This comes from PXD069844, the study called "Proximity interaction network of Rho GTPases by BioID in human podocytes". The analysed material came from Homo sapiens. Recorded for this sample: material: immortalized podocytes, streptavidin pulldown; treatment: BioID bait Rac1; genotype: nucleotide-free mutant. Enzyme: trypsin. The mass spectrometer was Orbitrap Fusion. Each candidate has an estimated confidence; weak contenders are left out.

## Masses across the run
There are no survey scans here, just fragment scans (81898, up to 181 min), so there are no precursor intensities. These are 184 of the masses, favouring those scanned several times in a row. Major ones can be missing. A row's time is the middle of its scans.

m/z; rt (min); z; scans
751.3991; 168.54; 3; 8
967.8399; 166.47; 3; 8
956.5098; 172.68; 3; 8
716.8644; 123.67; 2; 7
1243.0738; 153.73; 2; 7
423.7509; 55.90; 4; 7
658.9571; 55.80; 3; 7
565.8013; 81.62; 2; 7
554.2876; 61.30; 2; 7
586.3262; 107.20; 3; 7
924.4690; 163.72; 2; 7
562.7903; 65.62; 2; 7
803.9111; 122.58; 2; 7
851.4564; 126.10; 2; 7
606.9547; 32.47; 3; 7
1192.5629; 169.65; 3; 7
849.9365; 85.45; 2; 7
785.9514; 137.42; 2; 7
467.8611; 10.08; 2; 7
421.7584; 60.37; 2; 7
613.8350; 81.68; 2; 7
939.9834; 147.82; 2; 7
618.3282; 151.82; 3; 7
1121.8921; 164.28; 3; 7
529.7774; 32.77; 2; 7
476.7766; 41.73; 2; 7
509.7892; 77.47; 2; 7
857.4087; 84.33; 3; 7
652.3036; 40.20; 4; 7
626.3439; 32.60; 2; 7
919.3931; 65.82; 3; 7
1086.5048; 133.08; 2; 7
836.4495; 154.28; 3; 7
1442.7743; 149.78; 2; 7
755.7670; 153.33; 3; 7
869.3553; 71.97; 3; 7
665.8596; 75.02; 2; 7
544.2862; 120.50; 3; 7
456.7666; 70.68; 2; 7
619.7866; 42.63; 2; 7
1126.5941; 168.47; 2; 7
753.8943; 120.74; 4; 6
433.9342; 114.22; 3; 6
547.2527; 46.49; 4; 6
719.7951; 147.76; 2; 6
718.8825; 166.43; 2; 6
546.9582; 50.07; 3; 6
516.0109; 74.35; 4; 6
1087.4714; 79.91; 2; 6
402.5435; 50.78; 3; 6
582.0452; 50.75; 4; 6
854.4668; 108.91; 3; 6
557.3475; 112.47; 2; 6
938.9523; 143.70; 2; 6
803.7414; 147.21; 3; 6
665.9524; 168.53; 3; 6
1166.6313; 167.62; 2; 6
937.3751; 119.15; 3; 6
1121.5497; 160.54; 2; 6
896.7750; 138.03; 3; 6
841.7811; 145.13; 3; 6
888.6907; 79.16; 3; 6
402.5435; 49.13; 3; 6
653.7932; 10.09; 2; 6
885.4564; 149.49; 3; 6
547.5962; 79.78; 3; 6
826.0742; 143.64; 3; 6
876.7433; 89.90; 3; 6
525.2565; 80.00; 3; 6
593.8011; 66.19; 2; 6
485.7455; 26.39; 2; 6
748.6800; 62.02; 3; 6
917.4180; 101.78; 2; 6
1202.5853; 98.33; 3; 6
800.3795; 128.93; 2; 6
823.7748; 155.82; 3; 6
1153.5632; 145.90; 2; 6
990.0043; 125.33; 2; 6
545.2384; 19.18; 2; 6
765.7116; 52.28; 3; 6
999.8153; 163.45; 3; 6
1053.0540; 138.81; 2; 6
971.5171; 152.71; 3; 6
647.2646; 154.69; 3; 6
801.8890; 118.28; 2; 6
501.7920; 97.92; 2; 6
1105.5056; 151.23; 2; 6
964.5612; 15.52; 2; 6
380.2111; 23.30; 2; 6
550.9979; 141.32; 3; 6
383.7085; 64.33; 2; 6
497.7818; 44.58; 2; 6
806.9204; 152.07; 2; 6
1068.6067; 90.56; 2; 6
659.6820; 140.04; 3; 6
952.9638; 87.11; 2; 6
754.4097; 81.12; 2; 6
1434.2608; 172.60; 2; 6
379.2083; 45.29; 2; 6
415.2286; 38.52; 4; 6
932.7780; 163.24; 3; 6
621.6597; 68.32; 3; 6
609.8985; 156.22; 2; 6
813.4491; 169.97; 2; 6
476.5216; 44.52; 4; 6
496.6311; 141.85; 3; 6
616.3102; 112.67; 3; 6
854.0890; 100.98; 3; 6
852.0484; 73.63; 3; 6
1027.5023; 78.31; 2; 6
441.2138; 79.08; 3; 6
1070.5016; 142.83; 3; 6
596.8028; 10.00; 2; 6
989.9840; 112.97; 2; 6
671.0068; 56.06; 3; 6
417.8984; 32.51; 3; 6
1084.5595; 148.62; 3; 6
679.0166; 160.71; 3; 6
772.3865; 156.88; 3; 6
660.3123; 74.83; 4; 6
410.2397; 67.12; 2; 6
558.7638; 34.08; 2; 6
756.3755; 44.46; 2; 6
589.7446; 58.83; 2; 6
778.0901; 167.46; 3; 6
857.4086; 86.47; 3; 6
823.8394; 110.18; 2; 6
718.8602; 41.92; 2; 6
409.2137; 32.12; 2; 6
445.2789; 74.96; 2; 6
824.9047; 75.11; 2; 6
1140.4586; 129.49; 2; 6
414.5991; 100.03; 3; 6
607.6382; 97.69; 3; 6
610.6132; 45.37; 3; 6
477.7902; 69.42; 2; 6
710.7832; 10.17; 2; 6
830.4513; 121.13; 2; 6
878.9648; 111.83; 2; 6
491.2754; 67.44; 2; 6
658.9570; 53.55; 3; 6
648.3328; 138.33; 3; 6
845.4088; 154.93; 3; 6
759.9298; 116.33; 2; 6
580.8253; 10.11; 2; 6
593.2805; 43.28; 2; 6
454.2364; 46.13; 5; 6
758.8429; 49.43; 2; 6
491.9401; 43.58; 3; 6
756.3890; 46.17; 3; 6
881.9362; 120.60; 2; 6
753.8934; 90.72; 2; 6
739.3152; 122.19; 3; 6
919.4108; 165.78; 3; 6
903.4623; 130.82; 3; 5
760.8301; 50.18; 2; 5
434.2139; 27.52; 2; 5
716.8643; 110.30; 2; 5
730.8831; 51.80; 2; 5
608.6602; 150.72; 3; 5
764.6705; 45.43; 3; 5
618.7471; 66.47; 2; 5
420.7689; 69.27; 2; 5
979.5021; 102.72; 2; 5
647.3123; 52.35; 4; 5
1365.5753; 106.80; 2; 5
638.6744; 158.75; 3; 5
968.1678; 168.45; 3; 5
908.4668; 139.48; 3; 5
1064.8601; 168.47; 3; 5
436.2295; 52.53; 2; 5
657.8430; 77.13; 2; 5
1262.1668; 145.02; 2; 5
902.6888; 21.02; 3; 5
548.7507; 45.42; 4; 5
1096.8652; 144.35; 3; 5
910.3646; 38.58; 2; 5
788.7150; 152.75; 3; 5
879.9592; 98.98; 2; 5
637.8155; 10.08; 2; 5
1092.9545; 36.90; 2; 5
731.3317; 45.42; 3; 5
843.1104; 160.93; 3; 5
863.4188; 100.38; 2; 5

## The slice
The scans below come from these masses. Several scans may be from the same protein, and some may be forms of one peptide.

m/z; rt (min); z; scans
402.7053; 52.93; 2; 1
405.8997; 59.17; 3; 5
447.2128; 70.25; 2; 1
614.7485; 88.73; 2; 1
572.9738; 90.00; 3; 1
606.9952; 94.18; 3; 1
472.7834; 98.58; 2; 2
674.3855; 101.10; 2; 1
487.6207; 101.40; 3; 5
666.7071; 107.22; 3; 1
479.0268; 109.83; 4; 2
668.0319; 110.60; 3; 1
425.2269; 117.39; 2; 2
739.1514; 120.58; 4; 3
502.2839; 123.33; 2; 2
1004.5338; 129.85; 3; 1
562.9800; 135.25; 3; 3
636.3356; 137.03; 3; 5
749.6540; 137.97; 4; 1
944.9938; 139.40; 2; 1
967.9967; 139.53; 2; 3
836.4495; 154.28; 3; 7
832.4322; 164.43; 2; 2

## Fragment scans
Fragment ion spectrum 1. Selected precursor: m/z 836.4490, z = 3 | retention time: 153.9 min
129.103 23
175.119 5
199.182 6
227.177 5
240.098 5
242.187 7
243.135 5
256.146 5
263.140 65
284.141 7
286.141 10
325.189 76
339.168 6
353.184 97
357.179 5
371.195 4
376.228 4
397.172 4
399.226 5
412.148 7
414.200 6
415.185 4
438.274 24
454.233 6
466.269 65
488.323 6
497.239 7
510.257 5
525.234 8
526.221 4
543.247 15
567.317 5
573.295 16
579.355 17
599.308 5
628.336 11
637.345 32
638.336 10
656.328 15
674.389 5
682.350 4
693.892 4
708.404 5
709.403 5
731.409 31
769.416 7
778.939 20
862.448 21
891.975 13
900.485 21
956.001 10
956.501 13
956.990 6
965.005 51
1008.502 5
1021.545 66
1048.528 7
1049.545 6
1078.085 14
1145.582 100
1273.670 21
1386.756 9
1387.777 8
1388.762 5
Likeliest peptide: [Gln->pyro-Glu]-QGALLLEQDGIIKPWMGGEISLR
Estimated probability: 99%
Peaks accounted for:
mz,ion
175.119,y1
199.182,int LL-CO
227.177,int LL
240.098,b3
242.187,int IK
243.135,int LE
256.146,int PW-CO
284.141,int PW
286.141,int DGI
325.189,a4
353.184,b4
357.179,int GGEI
371.195,int LEQ
399.226,int DGII
414.200,int QDGI
415.185,int PWM
438.274,a5
466.269,b5
488.323,y4
573.295,y10^2+
579.355,b6
628.336,y11-H2O^2+
637.345,y11^2+
674.389,y6
693.892,y12^2+
708.404,b7
731.409,y7
778.939,y14^2+
862.448,y8
891.975,y16-NH3^2+
900.485,y16^2+
956.001,y17-H2O^2+
956.501,y17-NH3^2+
965.005,y17^2+
1008.502,b10
1021.545,y18^2+
1048.528,y9
1078.085,y19^2+
1145.582,y10
1273.670,y11
1386.756,y12

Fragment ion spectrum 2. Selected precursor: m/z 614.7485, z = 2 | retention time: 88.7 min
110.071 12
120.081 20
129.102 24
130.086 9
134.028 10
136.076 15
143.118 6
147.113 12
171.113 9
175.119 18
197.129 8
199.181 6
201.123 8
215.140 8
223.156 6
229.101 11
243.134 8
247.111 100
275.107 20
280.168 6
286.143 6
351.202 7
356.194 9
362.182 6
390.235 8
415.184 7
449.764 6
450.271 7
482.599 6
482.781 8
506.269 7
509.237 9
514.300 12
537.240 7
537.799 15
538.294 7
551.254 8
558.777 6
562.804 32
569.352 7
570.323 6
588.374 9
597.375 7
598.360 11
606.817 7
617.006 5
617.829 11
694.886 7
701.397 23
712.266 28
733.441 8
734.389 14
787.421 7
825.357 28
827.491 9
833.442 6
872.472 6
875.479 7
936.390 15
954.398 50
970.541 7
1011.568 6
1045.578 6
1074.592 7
Likeliest peptide: C[Carboxymethyl]IELC[Carboxymethyl]C[Carboxymethyl]GSVK
Estimated probability: 99%
Peaks accounted for:
mz,ion
129.102,y1-H2O
130.086,y1-NH3
134.028,a1
147.113,y1
247.111,a2
275.107,b2
390.235,y4
551.254,y5
712.266,y6
825.357,y7
936.390,y8-H2O
954.398,y8

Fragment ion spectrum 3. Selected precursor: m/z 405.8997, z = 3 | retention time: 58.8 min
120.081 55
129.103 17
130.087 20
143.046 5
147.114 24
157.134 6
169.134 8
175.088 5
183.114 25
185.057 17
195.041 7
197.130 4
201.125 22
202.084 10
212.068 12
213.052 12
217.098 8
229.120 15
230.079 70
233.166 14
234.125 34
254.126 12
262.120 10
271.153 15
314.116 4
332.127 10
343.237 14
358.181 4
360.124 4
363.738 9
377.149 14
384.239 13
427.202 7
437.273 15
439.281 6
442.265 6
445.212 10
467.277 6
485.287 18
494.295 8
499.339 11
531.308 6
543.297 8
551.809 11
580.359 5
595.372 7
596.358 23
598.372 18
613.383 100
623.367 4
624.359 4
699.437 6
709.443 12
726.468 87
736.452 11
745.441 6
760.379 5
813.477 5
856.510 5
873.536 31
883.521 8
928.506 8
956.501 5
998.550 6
Likeliest peptide: LDNFINRPVK
Estimated probability: 99%
Peaks accounted for:
mz,ion
120.081,imm. F
129.103,y1-H2O
130.087,y1-NH3
147.114,y1
169.134,int PV-CO
197.130,int PV
201.125,a2
202.084,int DN-CO
229.120,b2
230.079,int DN
234.125,int NF-CO
262.120,int NF
271.153,int NR
343.237,y3
363.738,y6^2+
377.149,int DNF
384.239,int INR
437.273,y7^2+
467.277,int NRPV
494.295,y8^2+
499.339,y4
531.308,int FINR
543.297,y9-NH3^2+
551.809,y9^2+
596.358,y5-NH3
613.383,y5
709.443,y6-NH3
726.468,y6
856.510,y7-NH3
873.536,y7

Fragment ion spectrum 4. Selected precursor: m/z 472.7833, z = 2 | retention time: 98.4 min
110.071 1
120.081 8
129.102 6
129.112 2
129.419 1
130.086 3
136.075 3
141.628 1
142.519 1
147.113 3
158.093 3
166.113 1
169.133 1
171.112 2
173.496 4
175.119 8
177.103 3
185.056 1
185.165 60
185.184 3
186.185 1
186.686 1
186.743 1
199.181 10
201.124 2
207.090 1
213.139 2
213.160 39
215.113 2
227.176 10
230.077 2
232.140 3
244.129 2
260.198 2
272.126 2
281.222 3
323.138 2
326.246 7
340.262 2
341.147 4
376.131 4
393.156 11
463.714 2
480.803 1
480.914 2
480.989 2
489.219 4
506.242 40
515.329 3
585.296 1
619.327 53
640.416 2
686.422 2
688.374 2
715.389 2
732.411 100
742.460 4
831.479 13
Likeliest peptide: IVILLC[Carboxymethyl]GR
Estimated probability: 99%
Peaks accounted for:
mz,ion
158.093,y1-NH3
175.119,y1
185.165,a2
199.181,int IL-CO
213.160,b2
215.113,y2-NH3
227.176,int IL
232.140,y2
326.246,b3
340.262,int ILL
376.131,y3-NH3
393.156,y3
489.219,y4-NH3
506.242,y4
619.327,y5
715.389,y6-NH3
732.411,y6
831.479,y7

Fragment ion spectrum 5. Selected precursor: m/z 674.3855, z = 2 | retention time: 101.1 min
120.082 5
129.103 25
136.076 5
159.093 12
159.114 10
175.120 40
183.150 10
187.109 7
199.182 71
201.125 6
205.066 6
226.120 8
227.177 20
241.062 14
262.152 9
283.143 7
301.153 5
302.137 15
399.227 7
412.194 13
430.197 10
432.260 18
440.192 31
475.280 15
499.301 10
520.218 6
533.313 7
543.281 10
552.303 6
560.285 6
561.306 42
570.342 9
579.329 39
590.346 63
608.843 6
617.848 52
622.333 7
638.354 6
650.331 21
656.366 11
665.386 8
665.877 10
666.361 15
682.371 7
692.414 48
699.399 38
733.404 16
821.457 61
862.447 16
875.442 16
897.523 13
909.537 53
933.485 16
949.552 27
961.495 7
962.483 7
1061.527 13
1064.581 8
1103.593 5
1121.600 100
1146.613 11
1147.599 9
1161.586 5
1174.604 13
Likeliest peptide: IIGDKEIFGISR
Estimated probability: 99%
Peaks accounted for:
mz,ion
120.082,imm. F
175.120,y1
199.182,a2
201.125,int IS
227.177,b2
262.152,y2
301.153,int GDK
399.227,b4
430.197,int GDKE
432.260,y4
475.280,y8^2+
552.303,y10-H2O^2+
561.306,y10^2+
579.329,y5
608.843,y11-H2O^2+
617.848,y11^2+
638.354,b6-H2O
656.366,b6
665.386,parent-H2O^2+
665.877,parent-NH3^2+
692.414,y6
821.457,y7
949.552,y8
1064.581,y9
1103.593,y10-H2O
1121.600,y10

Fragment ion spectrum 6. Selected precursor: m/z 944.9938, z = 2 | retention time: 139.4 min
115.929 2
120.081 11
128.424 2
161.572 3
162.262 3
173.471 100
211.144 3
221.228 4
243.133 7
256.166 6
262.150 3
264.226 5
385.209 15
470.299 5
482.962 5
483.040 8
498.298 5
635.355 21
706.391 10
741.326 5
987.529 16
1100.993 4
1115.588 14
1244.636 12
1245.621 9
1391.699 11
Likeliest peptide: AALELFEQE[Dehydrated]GLAPYLSR
Estimated probability: 85%
Peaks accounted for:
mz,ion
120.081,imm. F
243.133,int LE
256.166,b3
262.150,y2
385.209,b4
470.299,a5
498.298,b5
635.355,y5
706.391,y6
987.529,y9
1115.588,y10
1244.636,y11
1391.699,y12

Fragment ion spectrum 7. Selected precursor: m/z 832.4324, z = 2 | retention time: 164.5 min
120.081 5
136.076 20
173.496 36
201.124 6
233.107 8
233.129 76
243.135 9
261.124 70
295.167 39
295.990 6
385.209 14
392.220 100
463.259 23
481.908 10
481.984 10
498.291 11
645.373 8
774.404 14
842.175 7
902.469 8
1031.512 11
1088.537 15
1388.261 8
Likeliest peptide: AALELFEQEGLAPYL
Estimated probability: 99%
Peaks accounted for:
mz,ion
120.081,imm. F
136.076,imm. Y
233.129,int PY-CO
243.135,int LE
261.124,int PY
295.167,y2
385.209,b4
392.220,y3
463.259,y4
498.291,b5
645.373,b6
774.404,b7
902.469,b8
1031.512,b9
1088.537,b10

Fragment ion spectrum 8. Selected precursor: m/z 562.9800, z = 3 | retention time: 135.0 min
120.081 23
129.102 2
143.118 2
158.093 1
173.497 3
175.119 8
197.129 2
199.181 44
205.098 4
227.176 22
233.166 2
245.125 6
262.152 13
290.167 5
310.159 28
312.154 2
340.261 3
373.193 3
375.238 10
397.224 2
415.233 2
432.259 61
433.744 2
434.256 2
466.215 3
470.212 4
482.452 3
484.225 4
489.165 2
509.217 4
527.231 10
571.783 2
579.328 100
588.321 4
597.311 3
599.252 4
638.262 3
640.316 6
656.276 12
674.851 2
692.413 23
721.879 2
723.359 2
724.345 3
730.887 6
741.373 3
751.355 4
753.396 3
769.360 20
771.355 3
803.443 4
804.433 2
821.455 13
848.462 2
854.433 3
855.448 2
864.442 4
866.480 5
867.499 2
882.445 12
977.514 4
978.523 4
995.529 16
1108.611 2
Compared with scan 5, the neutral mass is about 339.16 Da heavier. Shared peaks include that scan's b2, y1, y2, y4, y5, y6 and y7. Shifted by that mass, divided by the ion's charge: that scan's b6 to 995.529 (b7 here), y10^2+ to 730.887 (y11^2+ here).
Likeliest peptide: LIIGDK[Biotin]EIFGISR
Estimated probability: 90%
Peaks accounted for:
mz,ion
120.081,imm. F
158.093,y1-NH3
175.119,y1
199.181,a2
205.098,int FG
227.176,b2
245.125,y2-NH3
262.152,y2
290.167,y5^2+
340.261,b3
375.238,y3
415.233,y4-NH3
432.259,y4
433.744,b6^2+
466.215,int K[Biotin]E-H2O
470.212,int DK[Biotin]
484.225,int K[Biotin]E
527.231,int GDK[Biotin]
579.328,y5
588.321,y8^2+
597.311,int K[Biotin]EI
599.252,int DK[Biotin]E
640.316,int IGDK[Biotin]
656.276,int GDK[Biotin]E
692.413,y6
721.879,y11-H2O^2+
730.887,y11^2+
803.443,y7-H2O
804.433,y7-NH3
821.455,y7
866.480,b6
977.514,b7-H2O
978.523,b7-H2O isotope
995.529,b7
1108.611,b8

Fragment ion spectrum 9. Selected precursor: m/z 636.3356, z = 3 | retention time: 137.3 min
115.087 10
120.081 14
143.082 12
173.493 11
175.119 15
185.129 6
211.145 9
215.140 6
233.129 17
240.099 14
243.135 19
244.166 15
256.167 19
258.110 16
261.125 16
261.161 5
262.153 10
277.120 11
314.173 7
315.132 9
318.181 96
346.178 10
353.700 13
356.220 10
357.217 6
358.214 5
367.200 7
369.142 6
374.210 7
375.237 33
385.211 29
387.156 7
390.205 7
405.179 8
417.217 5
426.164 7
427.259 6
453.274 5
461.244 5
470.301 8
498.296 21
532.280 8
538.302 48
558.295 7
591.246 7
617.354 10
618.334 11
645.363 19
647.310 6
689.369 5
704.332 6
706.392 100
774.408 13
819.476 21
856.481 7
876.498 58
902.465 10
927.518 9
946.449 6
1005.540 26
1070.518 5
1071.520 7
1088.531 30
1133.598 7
Relative to scan 6, this peptide measures about 18.01 Da heavier. Recurring here: that scan's b3, b4, b5, y2 and y6. Moved by the same mass: scan 6's y9 to 1005.540, y10 to 1133.598.
Likeliest peptide: AALELFEQEGLAPYLSR
Estimated probability: 99%
Peaks accounted for:
mz,ion
115.087,a2
120.081,imm. F
143.082,b2
175.119,y1
185.129,int AL
215.140,int LE-CO
233.129,int PY-CO
240.099,int EQ-H2O
243.135,int LE
256.167,b3
258.110,int EQ
261.125,int PY
261.161,int LF
262.153,y2
277.120,int FE
314.173,int ALE
315.132,int QEG
318.181,y5^2+
353.700,y6^2+
356.220,int LEL
357.217,a4
358.214,y3-NH3
367.200,b4-H2O
369.142,int EQE-H2O
374.210,int PYL
375.237,y3
385.211,b4
387.156,int EQE
390.205,int ELF
405.179,int FEQ
427.259,int ALEL
461.244,int PYLS
470.301,a5
498.296,b5
538.302,y4
558.295,y10-H2O^2+
645.363,b6
689.369,y6-NH3
706.392,y6
774.408,b7
819.476,y7
876.498,y8
902.465,b8
1005.540,y9
1070.518,b10-H2O
1071.520,b10-H2O isotope
1088.531,b10
1133.598,y10

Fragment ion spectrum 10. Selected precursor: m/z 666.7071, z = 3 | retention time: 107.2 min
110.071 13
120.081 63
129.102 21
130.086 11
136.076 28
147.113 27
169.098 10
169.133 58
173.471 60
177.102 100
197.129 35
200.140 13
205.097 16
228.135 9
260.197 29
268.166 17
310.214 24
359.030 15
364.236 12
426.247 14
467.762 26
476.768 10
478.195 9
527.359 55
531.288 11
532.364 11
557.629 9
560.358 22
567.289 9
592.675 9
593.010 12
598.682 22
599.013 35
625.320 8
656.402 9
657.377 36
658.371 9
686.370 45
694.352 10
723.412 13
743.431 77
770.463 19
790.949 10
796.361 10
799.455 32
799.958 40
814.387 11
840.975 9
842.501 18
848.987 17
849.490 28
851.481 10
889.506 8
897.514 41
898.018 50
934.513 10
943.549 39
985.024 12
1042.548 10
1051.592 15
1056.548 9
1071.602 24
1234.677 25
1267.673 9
Likeliest peptide: GFPVLLHYQTVSEPAVIK
Estimated probability: 99%
Peaks accounted for:
mz,ion
110.071,imm. H
120.081,imm. F
129.102,y1-H2O
130.086,y1-NH3
136.076,imm. Y
147.113,y1
169.098,int PA
169.133,int PV-CO
177.102,a2
197.129,int PV
205.097,b2
260.197,y2
268.166,int PAV
310.214,int PVL
364.236,int LLH
527.359,y5
560.358,int PVLLH
598.682,y16^3+
599.013,y16^3+ isotope
656.402,y6
686.370,y12^2+
743.431,y7
790.949,y14-NH3^2+
799.455,y14^2+
799.958,y14^2+ isotope
842.501,y8
848.987,y15^2+
849.490,y15^2+ isotope
897.514,y16^2+
898.018,y16^2+ isotope
943.549,y9
1071.602,y10
1234.677,y11

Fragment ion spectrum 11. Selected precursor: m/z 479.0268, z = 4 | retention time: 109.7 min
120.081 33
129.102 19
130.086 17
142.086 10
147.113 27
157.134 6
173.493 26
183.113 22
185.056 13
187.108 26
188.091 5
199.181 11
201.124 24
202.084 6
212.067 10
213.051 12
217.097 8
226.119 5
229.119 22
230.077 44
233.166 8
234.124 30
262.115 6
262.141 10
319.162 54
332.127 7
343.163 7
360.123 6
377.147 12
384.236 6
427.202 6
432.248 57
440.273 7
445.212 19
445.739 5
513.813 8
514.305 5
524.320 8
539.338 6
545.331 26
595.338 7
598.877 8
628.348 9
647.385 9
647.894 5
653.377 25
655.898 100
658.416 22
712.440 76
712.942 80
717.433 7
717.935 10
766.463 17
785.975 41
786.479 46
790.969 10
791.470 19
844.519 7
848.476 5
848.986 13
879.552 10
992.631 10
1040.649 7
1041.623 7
Compared with scan 3, this peptide measures about 697.40 Da heavier. The peaks in common include that scan's b2 and y1. Shifted by that mass, divided by the ion's charge: scan 3's y3 to 1040.649 (y9 here), y6^2+ to 712.440 (y12^2+ here), y7^2+ to 785.975 (y13^2+ here).
Likeliest peptide: LDNFINRPVK[Carboxymethyl]LIIGDK
Estimated probability: 75%
Peaks accounted for:
mz,ion
120.081,imm. F
129.102,y1-H2O
130.086,y1-NH3
147.113,y1
201.124,a2
202.084,int DN-CO
229.119,b2
230.077,int DN
262.141,y2
319.162,y3
343.163,b3
377.147,int DNF
384.236,int INR
432.248,y4
524.320,y13^3+
545.331,y5
598.877,y10^2+
628.348,b10^2+
647.385,y11-NH3^2+
655.898,y11^2+
658.416,y6
712.440,y12^2+
712.942,y12^2+ isotope
785.975,y13^2+
786.479,y13^2+ isotope
844.519,y7
1040.649,y9

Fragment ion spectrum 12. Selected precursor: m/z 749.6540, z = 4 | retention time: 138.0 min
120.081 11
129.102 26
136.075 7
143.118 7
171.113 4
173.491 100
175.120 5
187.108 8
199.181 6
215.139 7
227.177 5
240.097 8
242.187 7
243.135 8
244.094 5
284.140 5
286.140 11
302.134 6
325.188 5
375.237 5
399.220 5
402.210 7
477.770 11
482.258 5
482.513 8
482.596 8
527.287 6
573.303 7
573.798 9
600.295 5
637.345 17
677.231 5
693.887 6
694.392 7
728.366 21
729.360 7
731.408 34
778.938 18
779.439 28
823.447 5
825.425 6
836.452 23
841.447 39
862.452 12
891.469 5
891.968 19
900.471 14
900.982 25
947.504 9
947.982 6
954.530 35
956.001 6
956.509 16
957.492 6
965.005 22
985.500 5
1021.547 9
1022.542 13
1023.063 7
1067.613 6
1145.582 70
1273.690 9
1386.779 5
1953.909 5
Relative to scan 1, the neutral mass is about 488.26 Da heavier. The peaks in common include that scan's y11, y11^2+, y12, y12^2+, y14^2+, y16^2+, y17^2+ and y18^2+. Moved by the same mass: scan 1's b3 to 728.366 (b7 here), b4 to 841.447 (b8 here), b5 to 954.530 (b9 here), b6 to 1067.613 (b10 here).
Likeliest peptide: GIDK[Carboxymethyl]QGALLLEQDGIIKPWMGGEISLR
Estimated probability: 70%
Peaks accounted for:
mz,ion
143.118,a2
171.113,b2
175.120,y1
199.181,int LL-CO
215.139,int LE-CO
227.177,int LL
242.187,int IK
243.135,int LE
244.094,int QD
284.140,int PW
286.140,b3
302.134,int DK[Carboxymethyl]
375.237,y3
477.770,b9^2+
573.303,y10^2+
600.295,b5
637.345,y11^2+
693.887,y12^2+
694.392,y12^2+ isotope
728.366,b7
731.408,y7
778.938,y14^2+
779.439,y14^2+ isotope
823.447,b8-H2O
836.452,y15^2+
841.447,b8
862.452,y8
891.469,y16-H2O^2+
891.968,y16-NH3^2+
900.471,y16^2+
954.530,b9
956.001,y17-H2O^2+
965.005,y17^2+
1021.547,y18^2+
1067.613,b10
1145.582,y10
1273.690,y11
1386.779,y12

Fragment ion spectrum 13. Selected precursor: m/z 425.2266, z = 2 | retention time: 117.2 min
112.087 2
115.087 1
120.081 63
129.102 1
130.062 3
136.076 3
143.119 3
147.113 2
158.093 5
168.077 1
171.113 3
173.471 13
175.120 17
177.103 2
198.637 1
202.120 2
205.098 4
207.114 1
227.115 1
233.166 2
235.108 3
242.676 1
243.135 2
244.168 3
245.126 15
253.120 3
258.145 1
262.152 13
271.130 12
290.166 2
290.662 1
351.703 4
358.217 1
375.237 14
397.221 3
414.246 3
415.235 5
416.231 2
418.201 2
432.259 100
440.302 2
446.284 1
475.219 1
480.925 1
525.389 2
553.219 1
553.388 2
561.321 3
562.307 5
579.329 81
Against scan 5, the neutral mass is about 498.32 Da lighter. The peaks in common include scan 5's y1, y2, y4 and y5.
Likeliest peptide: [Formyl]-EIFGISR
Estimated probability: 85%
Peaks accounted for:
mz,ion
112.087,imm. R-NH3
120.081,imm. F
143.119,int GI-CO
158.093,y1-NH3
171.113,int GI
175.120,y1
177.103,int FG-CO
205.098,int FG
243.135,a2
245.126,y2-NH3
253.120,b2-H2O
258.145,int GIS
262.152,y2
271.130,b2
290.166,y5^2+
375.237,y3
414.246,y4-H2O
415.235,y4-NH3
418.201,b3
432.259,y4
475.219,b4
561.321,y5-H2O
562.307,y5-NH3
579.329,y5

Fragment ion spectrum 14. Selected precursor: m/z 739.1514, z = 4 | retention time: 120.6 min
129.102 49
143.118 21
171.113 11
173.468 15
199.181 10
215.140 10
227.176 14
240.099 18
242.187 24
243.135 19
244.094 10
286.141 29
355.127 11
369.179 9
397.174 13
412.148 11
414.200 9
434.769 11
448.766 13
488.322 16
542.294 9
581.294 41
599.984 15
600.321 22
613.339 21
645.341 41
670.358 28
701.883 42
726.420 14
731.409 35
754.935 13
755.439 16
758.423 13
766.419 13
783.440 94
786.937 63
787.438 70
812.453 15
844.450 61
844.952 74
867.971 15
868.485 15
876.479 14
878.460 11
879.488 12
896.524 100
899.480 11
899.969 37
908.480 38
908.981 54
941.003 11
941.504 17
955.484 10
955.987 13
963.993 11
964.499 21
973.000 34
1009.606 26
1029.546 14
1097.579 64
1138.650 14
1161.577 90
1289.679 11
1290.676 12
Likeliest peptide: GIDKQGALLLEQDGIIKPWM[Oxidation]GGEISLR
Estimated probability: 99%
Peaks accounted for:
mz,ion
143.118,a2
171.113,b2
199.181,int LL-CO
215.140,int LE-CO
227.176,int LL
242.187,int IK
243.135,int LE
244.094,int QD
286.141,b3
414.200,int QDGI
448.766,b9^2+
488.322,y4
542.294,b5
581.294,y10^2+
613.339,y11-CH4SO^2+
645.341,y11^2+
670.358,b7
701.883,y12^2+
731.409,y7
754.935,y14-CH4SO^2+
755.439,y14-CH4SO^2+ isotope
758.423,y13^2+
766.419,b8-NH3
783.440,b8
786.937,y14^2+
787.438,y14^2+ isotope
812.453,y15-CH4SO^2+
844.450,y15^2+
844.952,y15^2+ isotope
876.479,y16-CH4SO^2+
896.524,b9
899.480,y16-H2O^2+
899.969,y16-NH3^2+
908.480,y16^2+
908.981,y16^2+ isotope
941.003,y17-CH4SO^2+
941.504,y17-CH4SO^2+ isotope
963.993,y17-H2O^2+
964.499,y17-H2O^2+ isotope
973.000,y17^2+
1009.606,b10
1029.546,y18^2+
1097.579,y10-CH4SO
1138.650,b11
1161.577,y10
1289.679,y11
1290.676,y11 isotope

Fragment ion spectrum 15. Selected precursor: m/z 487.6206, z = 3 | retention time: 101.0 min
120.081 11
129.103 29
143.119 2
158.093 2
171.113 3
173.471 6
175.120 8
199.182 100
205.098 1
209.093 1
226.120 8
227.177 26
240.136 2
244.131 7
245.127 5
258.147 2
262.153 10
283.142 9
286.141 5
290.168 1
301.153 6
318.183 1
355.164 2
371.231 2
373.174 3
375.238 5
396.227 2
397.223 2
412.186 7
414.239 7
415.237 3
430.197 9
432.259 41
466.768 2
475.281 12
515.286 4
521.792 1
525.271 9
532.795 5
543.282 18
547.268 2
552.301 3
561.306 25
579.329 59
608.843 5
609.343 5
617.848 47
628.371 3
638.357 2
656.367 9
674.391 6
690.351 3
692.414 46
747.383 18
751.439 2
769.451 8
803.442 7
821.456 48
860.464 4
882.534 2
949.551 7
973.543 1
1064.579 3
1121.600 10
Relative to scan 5, the neutral mass is about 113.08 Da heavier. Recurring here: scan 5's y6, y7, y8, y8^2+, y9, y10, y10^2+ and y11^2+. Moved by the same mass: scan 5's b6 to 769.451 (b7 here).
Likeliest peptide: LIIGDKEIFGISR
Estimated probability: 99%
Peaks accounted for:
mz,ion
120.081,imm. F
143.119,int IG-CO
158.093,y1-NH3
171.113,int IG
175.120,y1
199.182,a2
205.098,int FG
227.177,b2
240.136,int KE-H2O
244.131,int DK
245.127,y2-NH3
258.147,int KE
262.153,y2
286.141,int IGD
290.168,y5^2+
301.153,int GDK
318.183,int IFG
355.164,int DKE-H2O
371.231,int KEI
373.174,int DKE
375.238,y3
414.239,int IGDK
415.237,y4-NH3
430.197,int GDKE
432.259,y4
466.768,y8-NH3^2+
475.281,y8^2+
532.795,y9^2+
552.301,y10-H2O^2+
561.306,y10^2+
579.329,y5
608.843,y11-H2O^2+
609.343,y11-H2O^2+ isotope
617.848,y11^2+
674.391,y12^2+
692.414,y6
751.439,b7-H2O
769.451,b7
803.442,y7-H2O
821.456,y7
882.534,b8
949.551,y8
1064.579,y9
1121.600,y10

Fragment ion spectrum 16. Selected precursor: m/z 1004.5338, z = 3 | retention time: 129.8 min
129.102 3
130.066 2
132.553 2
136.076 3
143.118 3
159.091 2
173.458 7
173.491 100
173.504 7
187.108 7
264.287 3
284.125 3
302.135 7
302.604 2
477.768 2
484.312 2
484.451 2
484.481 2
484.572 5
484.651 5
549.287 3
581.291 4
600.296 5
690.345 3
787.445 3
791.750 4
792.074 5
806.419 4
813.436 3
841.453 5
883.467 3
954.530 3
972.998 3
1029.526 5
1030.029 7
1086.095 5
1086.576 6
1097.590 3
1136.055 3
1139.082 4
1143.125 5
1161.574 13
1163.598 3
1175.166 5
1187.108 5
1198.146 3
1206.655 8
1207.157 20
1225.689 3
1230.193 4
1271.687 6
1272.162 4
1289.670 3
Likeliest peptide: GIDK[Carboxymethyl]QGALLLEQDGIIKPWM[Oxidation]GGEISLR
Estimated probability: 35%
Peaks accounted for:
mz,ion
143.118,a2
159.091,imm. W
477.768,b9^2+
581.291,y10^2+
600.296,b5
954.530,b9
972.998,y17^2+
1161.574,y10
1198.146,y22-NH3^2+
1206.655,y22^2+
1207.157,y22^2+ isotope
1289.670,y11

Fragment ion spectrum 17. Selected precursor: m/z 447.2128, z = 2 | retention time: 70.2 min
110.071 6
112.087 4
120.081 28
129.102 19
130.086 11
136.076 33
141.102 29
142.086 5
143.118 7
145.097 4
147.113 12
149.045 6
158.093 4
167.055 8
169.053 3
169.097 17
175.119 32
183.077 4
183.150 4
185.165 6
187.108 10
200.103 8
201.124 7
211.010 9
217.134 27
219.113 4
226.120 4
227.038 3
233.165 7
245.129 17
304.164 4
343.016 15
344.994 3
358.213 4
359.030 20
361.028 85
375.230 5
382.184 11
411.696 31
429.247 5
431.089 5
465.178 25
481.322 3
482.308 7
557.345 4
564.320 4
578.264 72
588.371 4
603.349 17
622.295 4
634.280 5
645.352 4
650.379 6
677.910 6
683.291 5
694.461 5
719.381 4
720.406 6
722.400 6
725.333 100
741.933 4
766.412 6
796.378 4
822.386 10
Likeliest peptide: APFLC[Carboxymethyl]ER
Estimated probability: 99%
Peaks accounted for:
mz,ion
112.087,imm. R-NH3
120.081,imm. F
141.102,a2
158.093,y1-NH3
169.097,b2
175.119,y1
217.134,int PF-CO
245.129,int PF
304.164,y2
358.213,int PFL
411.696,y6^2+
429.247,b4
465.178,y3
578.264,y4
725.333,y5
822.386,y6

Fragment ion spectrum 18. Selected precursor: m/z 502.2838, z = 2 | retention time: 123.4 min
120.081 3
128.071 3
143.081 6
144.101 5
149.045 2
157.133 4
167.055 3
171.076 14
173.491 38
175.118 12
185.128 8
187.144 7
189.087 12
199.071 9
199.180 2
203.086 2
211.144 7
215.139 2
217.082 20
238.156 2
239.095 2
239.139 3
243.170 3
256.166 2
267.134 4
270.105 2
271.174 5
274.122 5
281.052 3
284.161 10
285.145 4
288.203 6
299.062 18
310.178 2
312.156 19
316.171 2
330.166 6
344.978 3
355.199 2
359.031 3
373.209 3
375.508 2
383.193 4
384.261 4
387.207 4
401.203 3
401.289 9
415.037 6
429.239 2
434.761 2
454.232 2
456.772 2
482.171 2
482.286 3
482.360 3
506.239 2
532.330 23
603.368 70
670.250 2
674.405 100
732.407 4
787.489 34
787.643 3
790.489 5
Likeliest peptide: N[Deamidated]TLAAMLIR
Estimated probability: 99%
Peaks accounted for:
mz,ion
143.081,int AA
157.133,int LA-CO
175.118,y1
185.128,int LA
187.144,int TL-CO
189.087,a2
199.071,b2-H2O
203.086,int AM
215.139,int TL
217.082,b2
256.166,int LAA
271.174,y2-NH3
274.122,int AAM
288.203,y2
312.156,b3-H2O
316.171,int AML
330.166,b3
373.209,a4
383.193,b4-H2O
384.261,y3-NH3
387.207,int LAAM
401.203,b4
401.289,y3
454.232,b5-H2O
532.330,y4
603.368,y5
674.405,y6
787.489,y7

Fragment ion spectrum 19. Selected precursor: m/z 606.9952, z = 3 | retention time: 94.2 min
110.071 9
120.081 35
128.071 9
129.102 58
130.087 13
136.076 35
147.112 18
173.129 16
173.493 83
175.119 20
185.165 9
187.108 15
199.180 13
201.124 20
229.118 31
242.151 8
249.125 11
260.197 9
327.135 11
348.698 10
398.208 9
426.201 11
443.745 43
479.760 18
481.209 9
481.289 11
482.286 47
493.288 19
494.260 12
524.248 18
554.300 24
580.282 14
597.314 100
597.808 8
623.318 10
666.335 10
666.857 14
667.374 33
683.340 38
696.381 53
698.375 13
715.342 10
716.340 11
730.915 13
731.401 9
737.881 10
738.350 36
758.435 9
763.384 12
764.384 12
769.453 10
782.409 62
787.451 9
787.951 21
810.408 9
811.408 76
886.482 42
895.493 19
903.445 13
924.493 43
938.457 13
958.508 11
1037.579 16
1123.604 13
Likeliest peptide: DIKPDNVLLDVN[Deamidated]GHIR
Estimated probability: 99%
Peaks accounted for:
mz,ion
110.071,imm. H
175.119,y1
201.124,a2
229.118,b2
348.698,y6^2+
426.201,int PDNV
482.286,y4
580.282,y5-NH3
597.314,y5
683.340,b6
696.381,y6
782.409,b7
811.408,y7
895.493,b8
924.493,y8
1037.579,y9
1123.604,b10

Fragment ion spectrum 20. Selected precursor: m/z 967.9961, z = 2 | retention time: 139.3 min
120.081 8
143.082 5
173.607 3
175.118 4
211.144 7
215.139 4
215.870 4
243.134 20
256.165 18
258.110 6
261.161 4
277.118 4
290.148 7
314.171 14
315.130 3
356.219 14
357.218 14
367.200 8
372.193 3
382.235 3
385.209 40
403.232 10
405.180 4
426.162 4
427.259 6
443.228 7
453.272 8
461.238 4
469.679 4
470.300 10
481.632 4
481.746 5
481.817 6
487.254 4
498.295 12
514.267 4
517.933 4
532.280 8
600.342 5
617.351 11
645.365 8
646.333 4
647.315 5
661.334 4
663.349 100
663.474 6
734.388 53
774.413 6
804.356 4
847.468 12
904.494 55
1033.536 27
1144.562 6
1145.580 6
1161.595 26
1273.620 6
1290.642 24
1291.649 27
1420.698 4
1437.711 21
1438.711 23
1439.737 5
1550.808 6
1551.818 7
Relative to scan 9, the neutral mass is about 27.99 Da heavier. Shared peaks include scan 9's b2, b3, b4, b5, b6, b7 and y1. Shifted by that mass: scan 9's y2 to 290.148, y3 to 403.232, y6 to 734.388, y7 to 847.468, y8 to 904.494.
Likeliest peptide: AALELFEQEGLAPYLS[Formyl]R
Estimated probability: 90%
Peaks accounted for:
mz,ion
120.081,imm. F
143.082,b2
175.118,y1
215.139,int LE-CO
243.134,int LE
256.165,b3
258.110,int EQ
261.161,int LF
277.118,int FE
290.148,y2
314.171,int ALE
315.130,int QEG
356.219,int LEL
357.218,a4
367.200,b4-H2O
385.209,b4
403.232,y3
405.180,int FEQ
427.259,int ALEL
470.300,a5
498.295,b5
645.365,b6
663.349,y5
734.388,y6
774.413,b7
847.468,y7
904.494,y8
1033.536,y9
1144.562,y10-NH3
1161.595,y10
1273.620,y11-NH3
1290.642,y11
1291.649,y11 isotope
1437.711,y12
1438.711,y12 isotope
1550.808,y13
1551.818,y13 isotope

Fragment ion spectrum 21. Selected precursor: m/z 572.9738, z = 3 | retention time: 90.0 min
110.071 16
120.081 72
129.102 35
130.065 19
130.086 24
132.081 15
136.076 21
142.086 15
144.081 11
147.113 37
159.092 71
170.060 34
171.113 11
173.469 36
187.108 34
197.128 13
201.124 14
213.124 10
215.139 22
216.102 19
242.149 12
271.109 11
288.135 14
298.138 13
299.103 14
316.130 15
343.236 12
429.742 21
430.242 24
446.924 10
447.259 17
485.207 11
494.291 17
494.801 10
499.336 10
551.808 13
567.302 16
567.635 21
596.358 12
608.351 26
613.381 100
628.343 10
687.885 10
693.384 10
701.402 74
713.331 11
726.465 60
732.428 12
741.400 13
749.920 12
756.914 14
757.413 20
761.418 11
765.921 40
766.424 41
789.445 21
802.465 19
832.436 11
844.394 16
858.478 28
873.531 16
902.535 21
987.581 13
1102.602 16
Relative to scan 3, the neutral mass is about 501.22 Da heavier. The peaks in common include that scan's y1, y3, y4, y5, y6, y7, y8^2+ and y9^2+.
Likeliest peptide: WEK[Carboxymethyl]LDNFINRPVK
Estimated probability: 75%
Peaks accounted for:
mz,ion
120.081,imm. F
129.102,y1-H2O
130.086,y1-NH3
147.113,y1
159.092,imm. W
197.128,int PV
288.135,a2
316.130,b2
343.236,y3
485.207,b3-NH3
494.291,y8^2+
499.336,y4
551.808,y9^2+
567.302,parent-NH3^3+
567.635,parent-NH3^3+ isotope
596.358,y5-NH3
608.351,y10^2+
613.381,y5
701.402,y11^2+
726.465,y6
756.914,y12-H2O^2+
757.413,y12-NH3^2+
765.921,y12^2+
766.424,y12^2+ isotope
844.394,b6
873.531,y7
987.581,y8
1102.602,y9

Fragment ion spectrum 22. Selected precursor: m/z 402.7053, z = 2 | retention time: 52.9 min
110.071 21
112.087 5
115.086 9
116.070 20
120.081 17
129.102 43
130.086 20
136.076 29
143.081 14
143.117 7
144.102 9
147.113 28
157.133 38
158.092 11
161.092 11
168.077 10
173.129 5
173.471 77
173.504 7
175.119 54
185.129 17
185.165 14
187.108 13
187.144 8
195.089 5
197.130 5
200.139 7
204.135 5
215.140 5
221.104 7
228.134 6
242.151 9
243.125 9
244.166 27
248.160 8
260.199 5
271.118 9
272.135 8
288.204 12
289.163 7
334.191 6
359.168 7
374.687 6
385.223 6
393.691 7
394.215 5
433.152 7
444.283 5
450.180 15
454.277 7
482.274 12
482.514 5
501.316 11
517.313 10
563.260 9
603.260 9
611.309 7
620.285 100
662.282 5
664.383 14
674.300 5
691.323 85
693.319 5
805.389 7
Likeliest peptide: IAGLC[Carboxymethyl]NR
Estimated probability: 99%
Peaks accounted for:
mz,ion
112.087,imm. R-NH3
157.133,a2
158.092,y1-NH3
175.119,y1
185.129,b2
242.151,b3
272.135,y2-NH3
289.163,y2
433.152,y3-NH3
450.180,y3
563.260,y4
603.260,y5-NH3
620.285,y5
674.300,y6-NH3
691.323,y6

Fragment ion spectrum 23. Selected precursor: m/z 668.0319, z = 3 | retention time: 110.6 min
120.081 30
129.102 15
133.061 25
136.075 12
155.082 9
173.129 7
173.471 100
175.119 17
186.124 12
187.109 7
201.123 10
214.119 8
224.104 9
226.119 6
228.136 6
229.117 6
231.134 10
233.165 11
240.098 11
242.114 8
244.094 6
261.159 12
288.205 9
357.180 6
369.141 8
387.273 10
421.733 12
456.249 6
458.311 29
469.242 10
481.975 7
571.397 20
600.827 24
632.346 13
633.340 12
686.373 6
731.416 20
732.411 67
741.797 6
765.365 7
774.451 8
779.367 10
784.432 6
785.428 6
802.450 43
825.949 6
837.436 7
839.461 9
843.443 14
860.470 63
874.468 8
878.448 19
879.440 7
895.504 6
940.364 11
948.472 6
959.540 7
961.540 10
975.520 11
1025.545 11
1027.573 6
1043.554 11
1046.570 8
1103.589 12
Likeliest peptide: KFNEIVAPGSVQC[Carboxymethyl]LAVLR
Estimated probability: 99%
Peaks accounted for:
mz,ion
120.081,imm. F
155.082,int PG
175.119,y1
187.109,int SV
224.104,int PGS-H2O
226.119,int APG
228.136,int VQ
242.114,int PGS
244.094,int NE
288.205,y2
357.180,int NEI
387.273,y3
456.249,int NEIV
458.311,y4
469.242,int PGSVQ
571.397,y5
600.827,y11^2+
632.346,b5
731.416,b6
732.411,y6
774.451,a7
784.432,b7-H2O
785.428,b7-NH3
802.450,b7
843.443,y7-NH3
860.470,y7
959.540,y8
1025.545,b10-H2O
1043.554,b10
1046.570,y9
1103.589,y10

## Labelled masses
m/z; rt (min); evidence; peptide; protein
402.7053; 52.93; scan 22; IAGLC[Carboxymethyl]NR; ATP1A1 (or a close relative)
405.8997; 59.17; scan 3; LDNFINRPVK; birA of Escherichia coli, a contaminant
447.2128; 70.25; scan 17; APFLC[Carboxymethyl]ER; TXNDC9
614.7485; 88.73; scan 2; C[Carboxymethyl]IELC[Carboxymethyl]C[Carboxymethyl]GSVK; ATP1A1
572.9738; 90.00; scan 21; WEK[Carboxymethyl]LDNFINRPVK (uncertain); birA of Escherichia coli, a contaminant, if the peptide is right
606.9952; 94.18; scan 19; DIKPDNVLLDVN[Deamidated]GHIR; CDC42BPB
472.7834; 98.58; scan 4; IVILLC[Carboxymethyl]GR; CDC42BPB
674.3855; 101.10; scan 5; IIGDKEIFGISR; birA of Escherichia coli, a contaminant
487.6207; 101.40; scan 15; LIIGDKEIFGISR; birA of Escherichia coli, a contaminant
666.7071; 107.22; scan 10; GFPVLLHYQTVSEPAVIK; HBS1L
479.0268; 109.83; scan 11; LDNFINRPVK[Carboxymethyl]LIIGDK (uncertain); birA of Escherichia coli, a contaminant, if the peptide is right
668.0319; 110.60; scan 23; KFNEIVAPGSVQC[Carboxymethyl]LAVLR; CDC42BPB
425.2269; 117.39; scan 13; [Formyl]-EIFGISR; birA of Escherichia coli, a contaminant
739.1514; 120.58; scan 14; GIDKQGALLLEQDGIIKPWM[Oxidation]GGEISLR; birA of Escherichia coli, a contaminant
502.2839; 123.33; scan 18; N[Deamidated]TLAAMLIR; birA of Escherichia coli, a contaminant
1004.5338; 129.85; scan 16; GIDK[Carboxymethyl]QGALLLEQDGIIKPWM[Oxidation]GGEISLR (only a guess); birA of Escherichia coli, a contaminant, if the peptide is right
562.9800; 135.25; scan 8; LIIGDK[Biotin]EIFGISR; birA of Escherichia coli, a contaminant
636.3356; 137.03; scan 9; AALELFEQEGLAPYLSR; birA of Escherichia coli, a contaminant
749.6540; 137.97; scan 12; GIDK[Carboxymethyl]QGALLLEQDGIIKPWMGGEISLR (uncertain); birA of Escherichia coli, a contaminant, if the peptide is right
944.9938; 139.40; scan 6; AALELFEQE[Dehydrated]GLAPYLSR; birA of Escherichia coli, a contaminant
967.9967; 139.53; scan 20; AALELFEQEGLAPYLS[Formyl]R; birA of Escherichia coli, a contaminant
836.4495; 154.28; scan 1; [Gln->pyro-Glu]-QGALLLEQDGIIKPWMGGEISLR; birA of Escherichia coli, a contaminant
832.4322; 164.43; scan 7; AALELFEQEGLAPYL; birA of Escherichia coli, a contaminant

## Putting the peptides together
- Scans 1, 3, 5, 6, 7, 8, 9, 13, 14, 15, 18 and 20: 9 peptides of Bifunctional ligase/repressor BirA (birA, P06709, Escherichia coli), a common contaminant. These scans cover residues 236-244, 248-264 and 268-317 of its 321 residues. Scans 11, 12, 16 and 21 may belong here too.
- Scans 2 and 22: 2 peptides of Sodium/potassium-transporting ATPase subunit alpha-1 (ATP1A1, P05023). These scans cover residues 424-430 and 459-468 of its 1023 residues. 1 of the peptides could also come from a close relative.
- Scans 4, 19 and 23: 3 peptides of Serine/threonine-protein kinase MRCK beta (CDC42BPB, Q9Y5S2). These scans cover residues 200-215, 1292-1299 and 1366-1383 of its 1711 residues.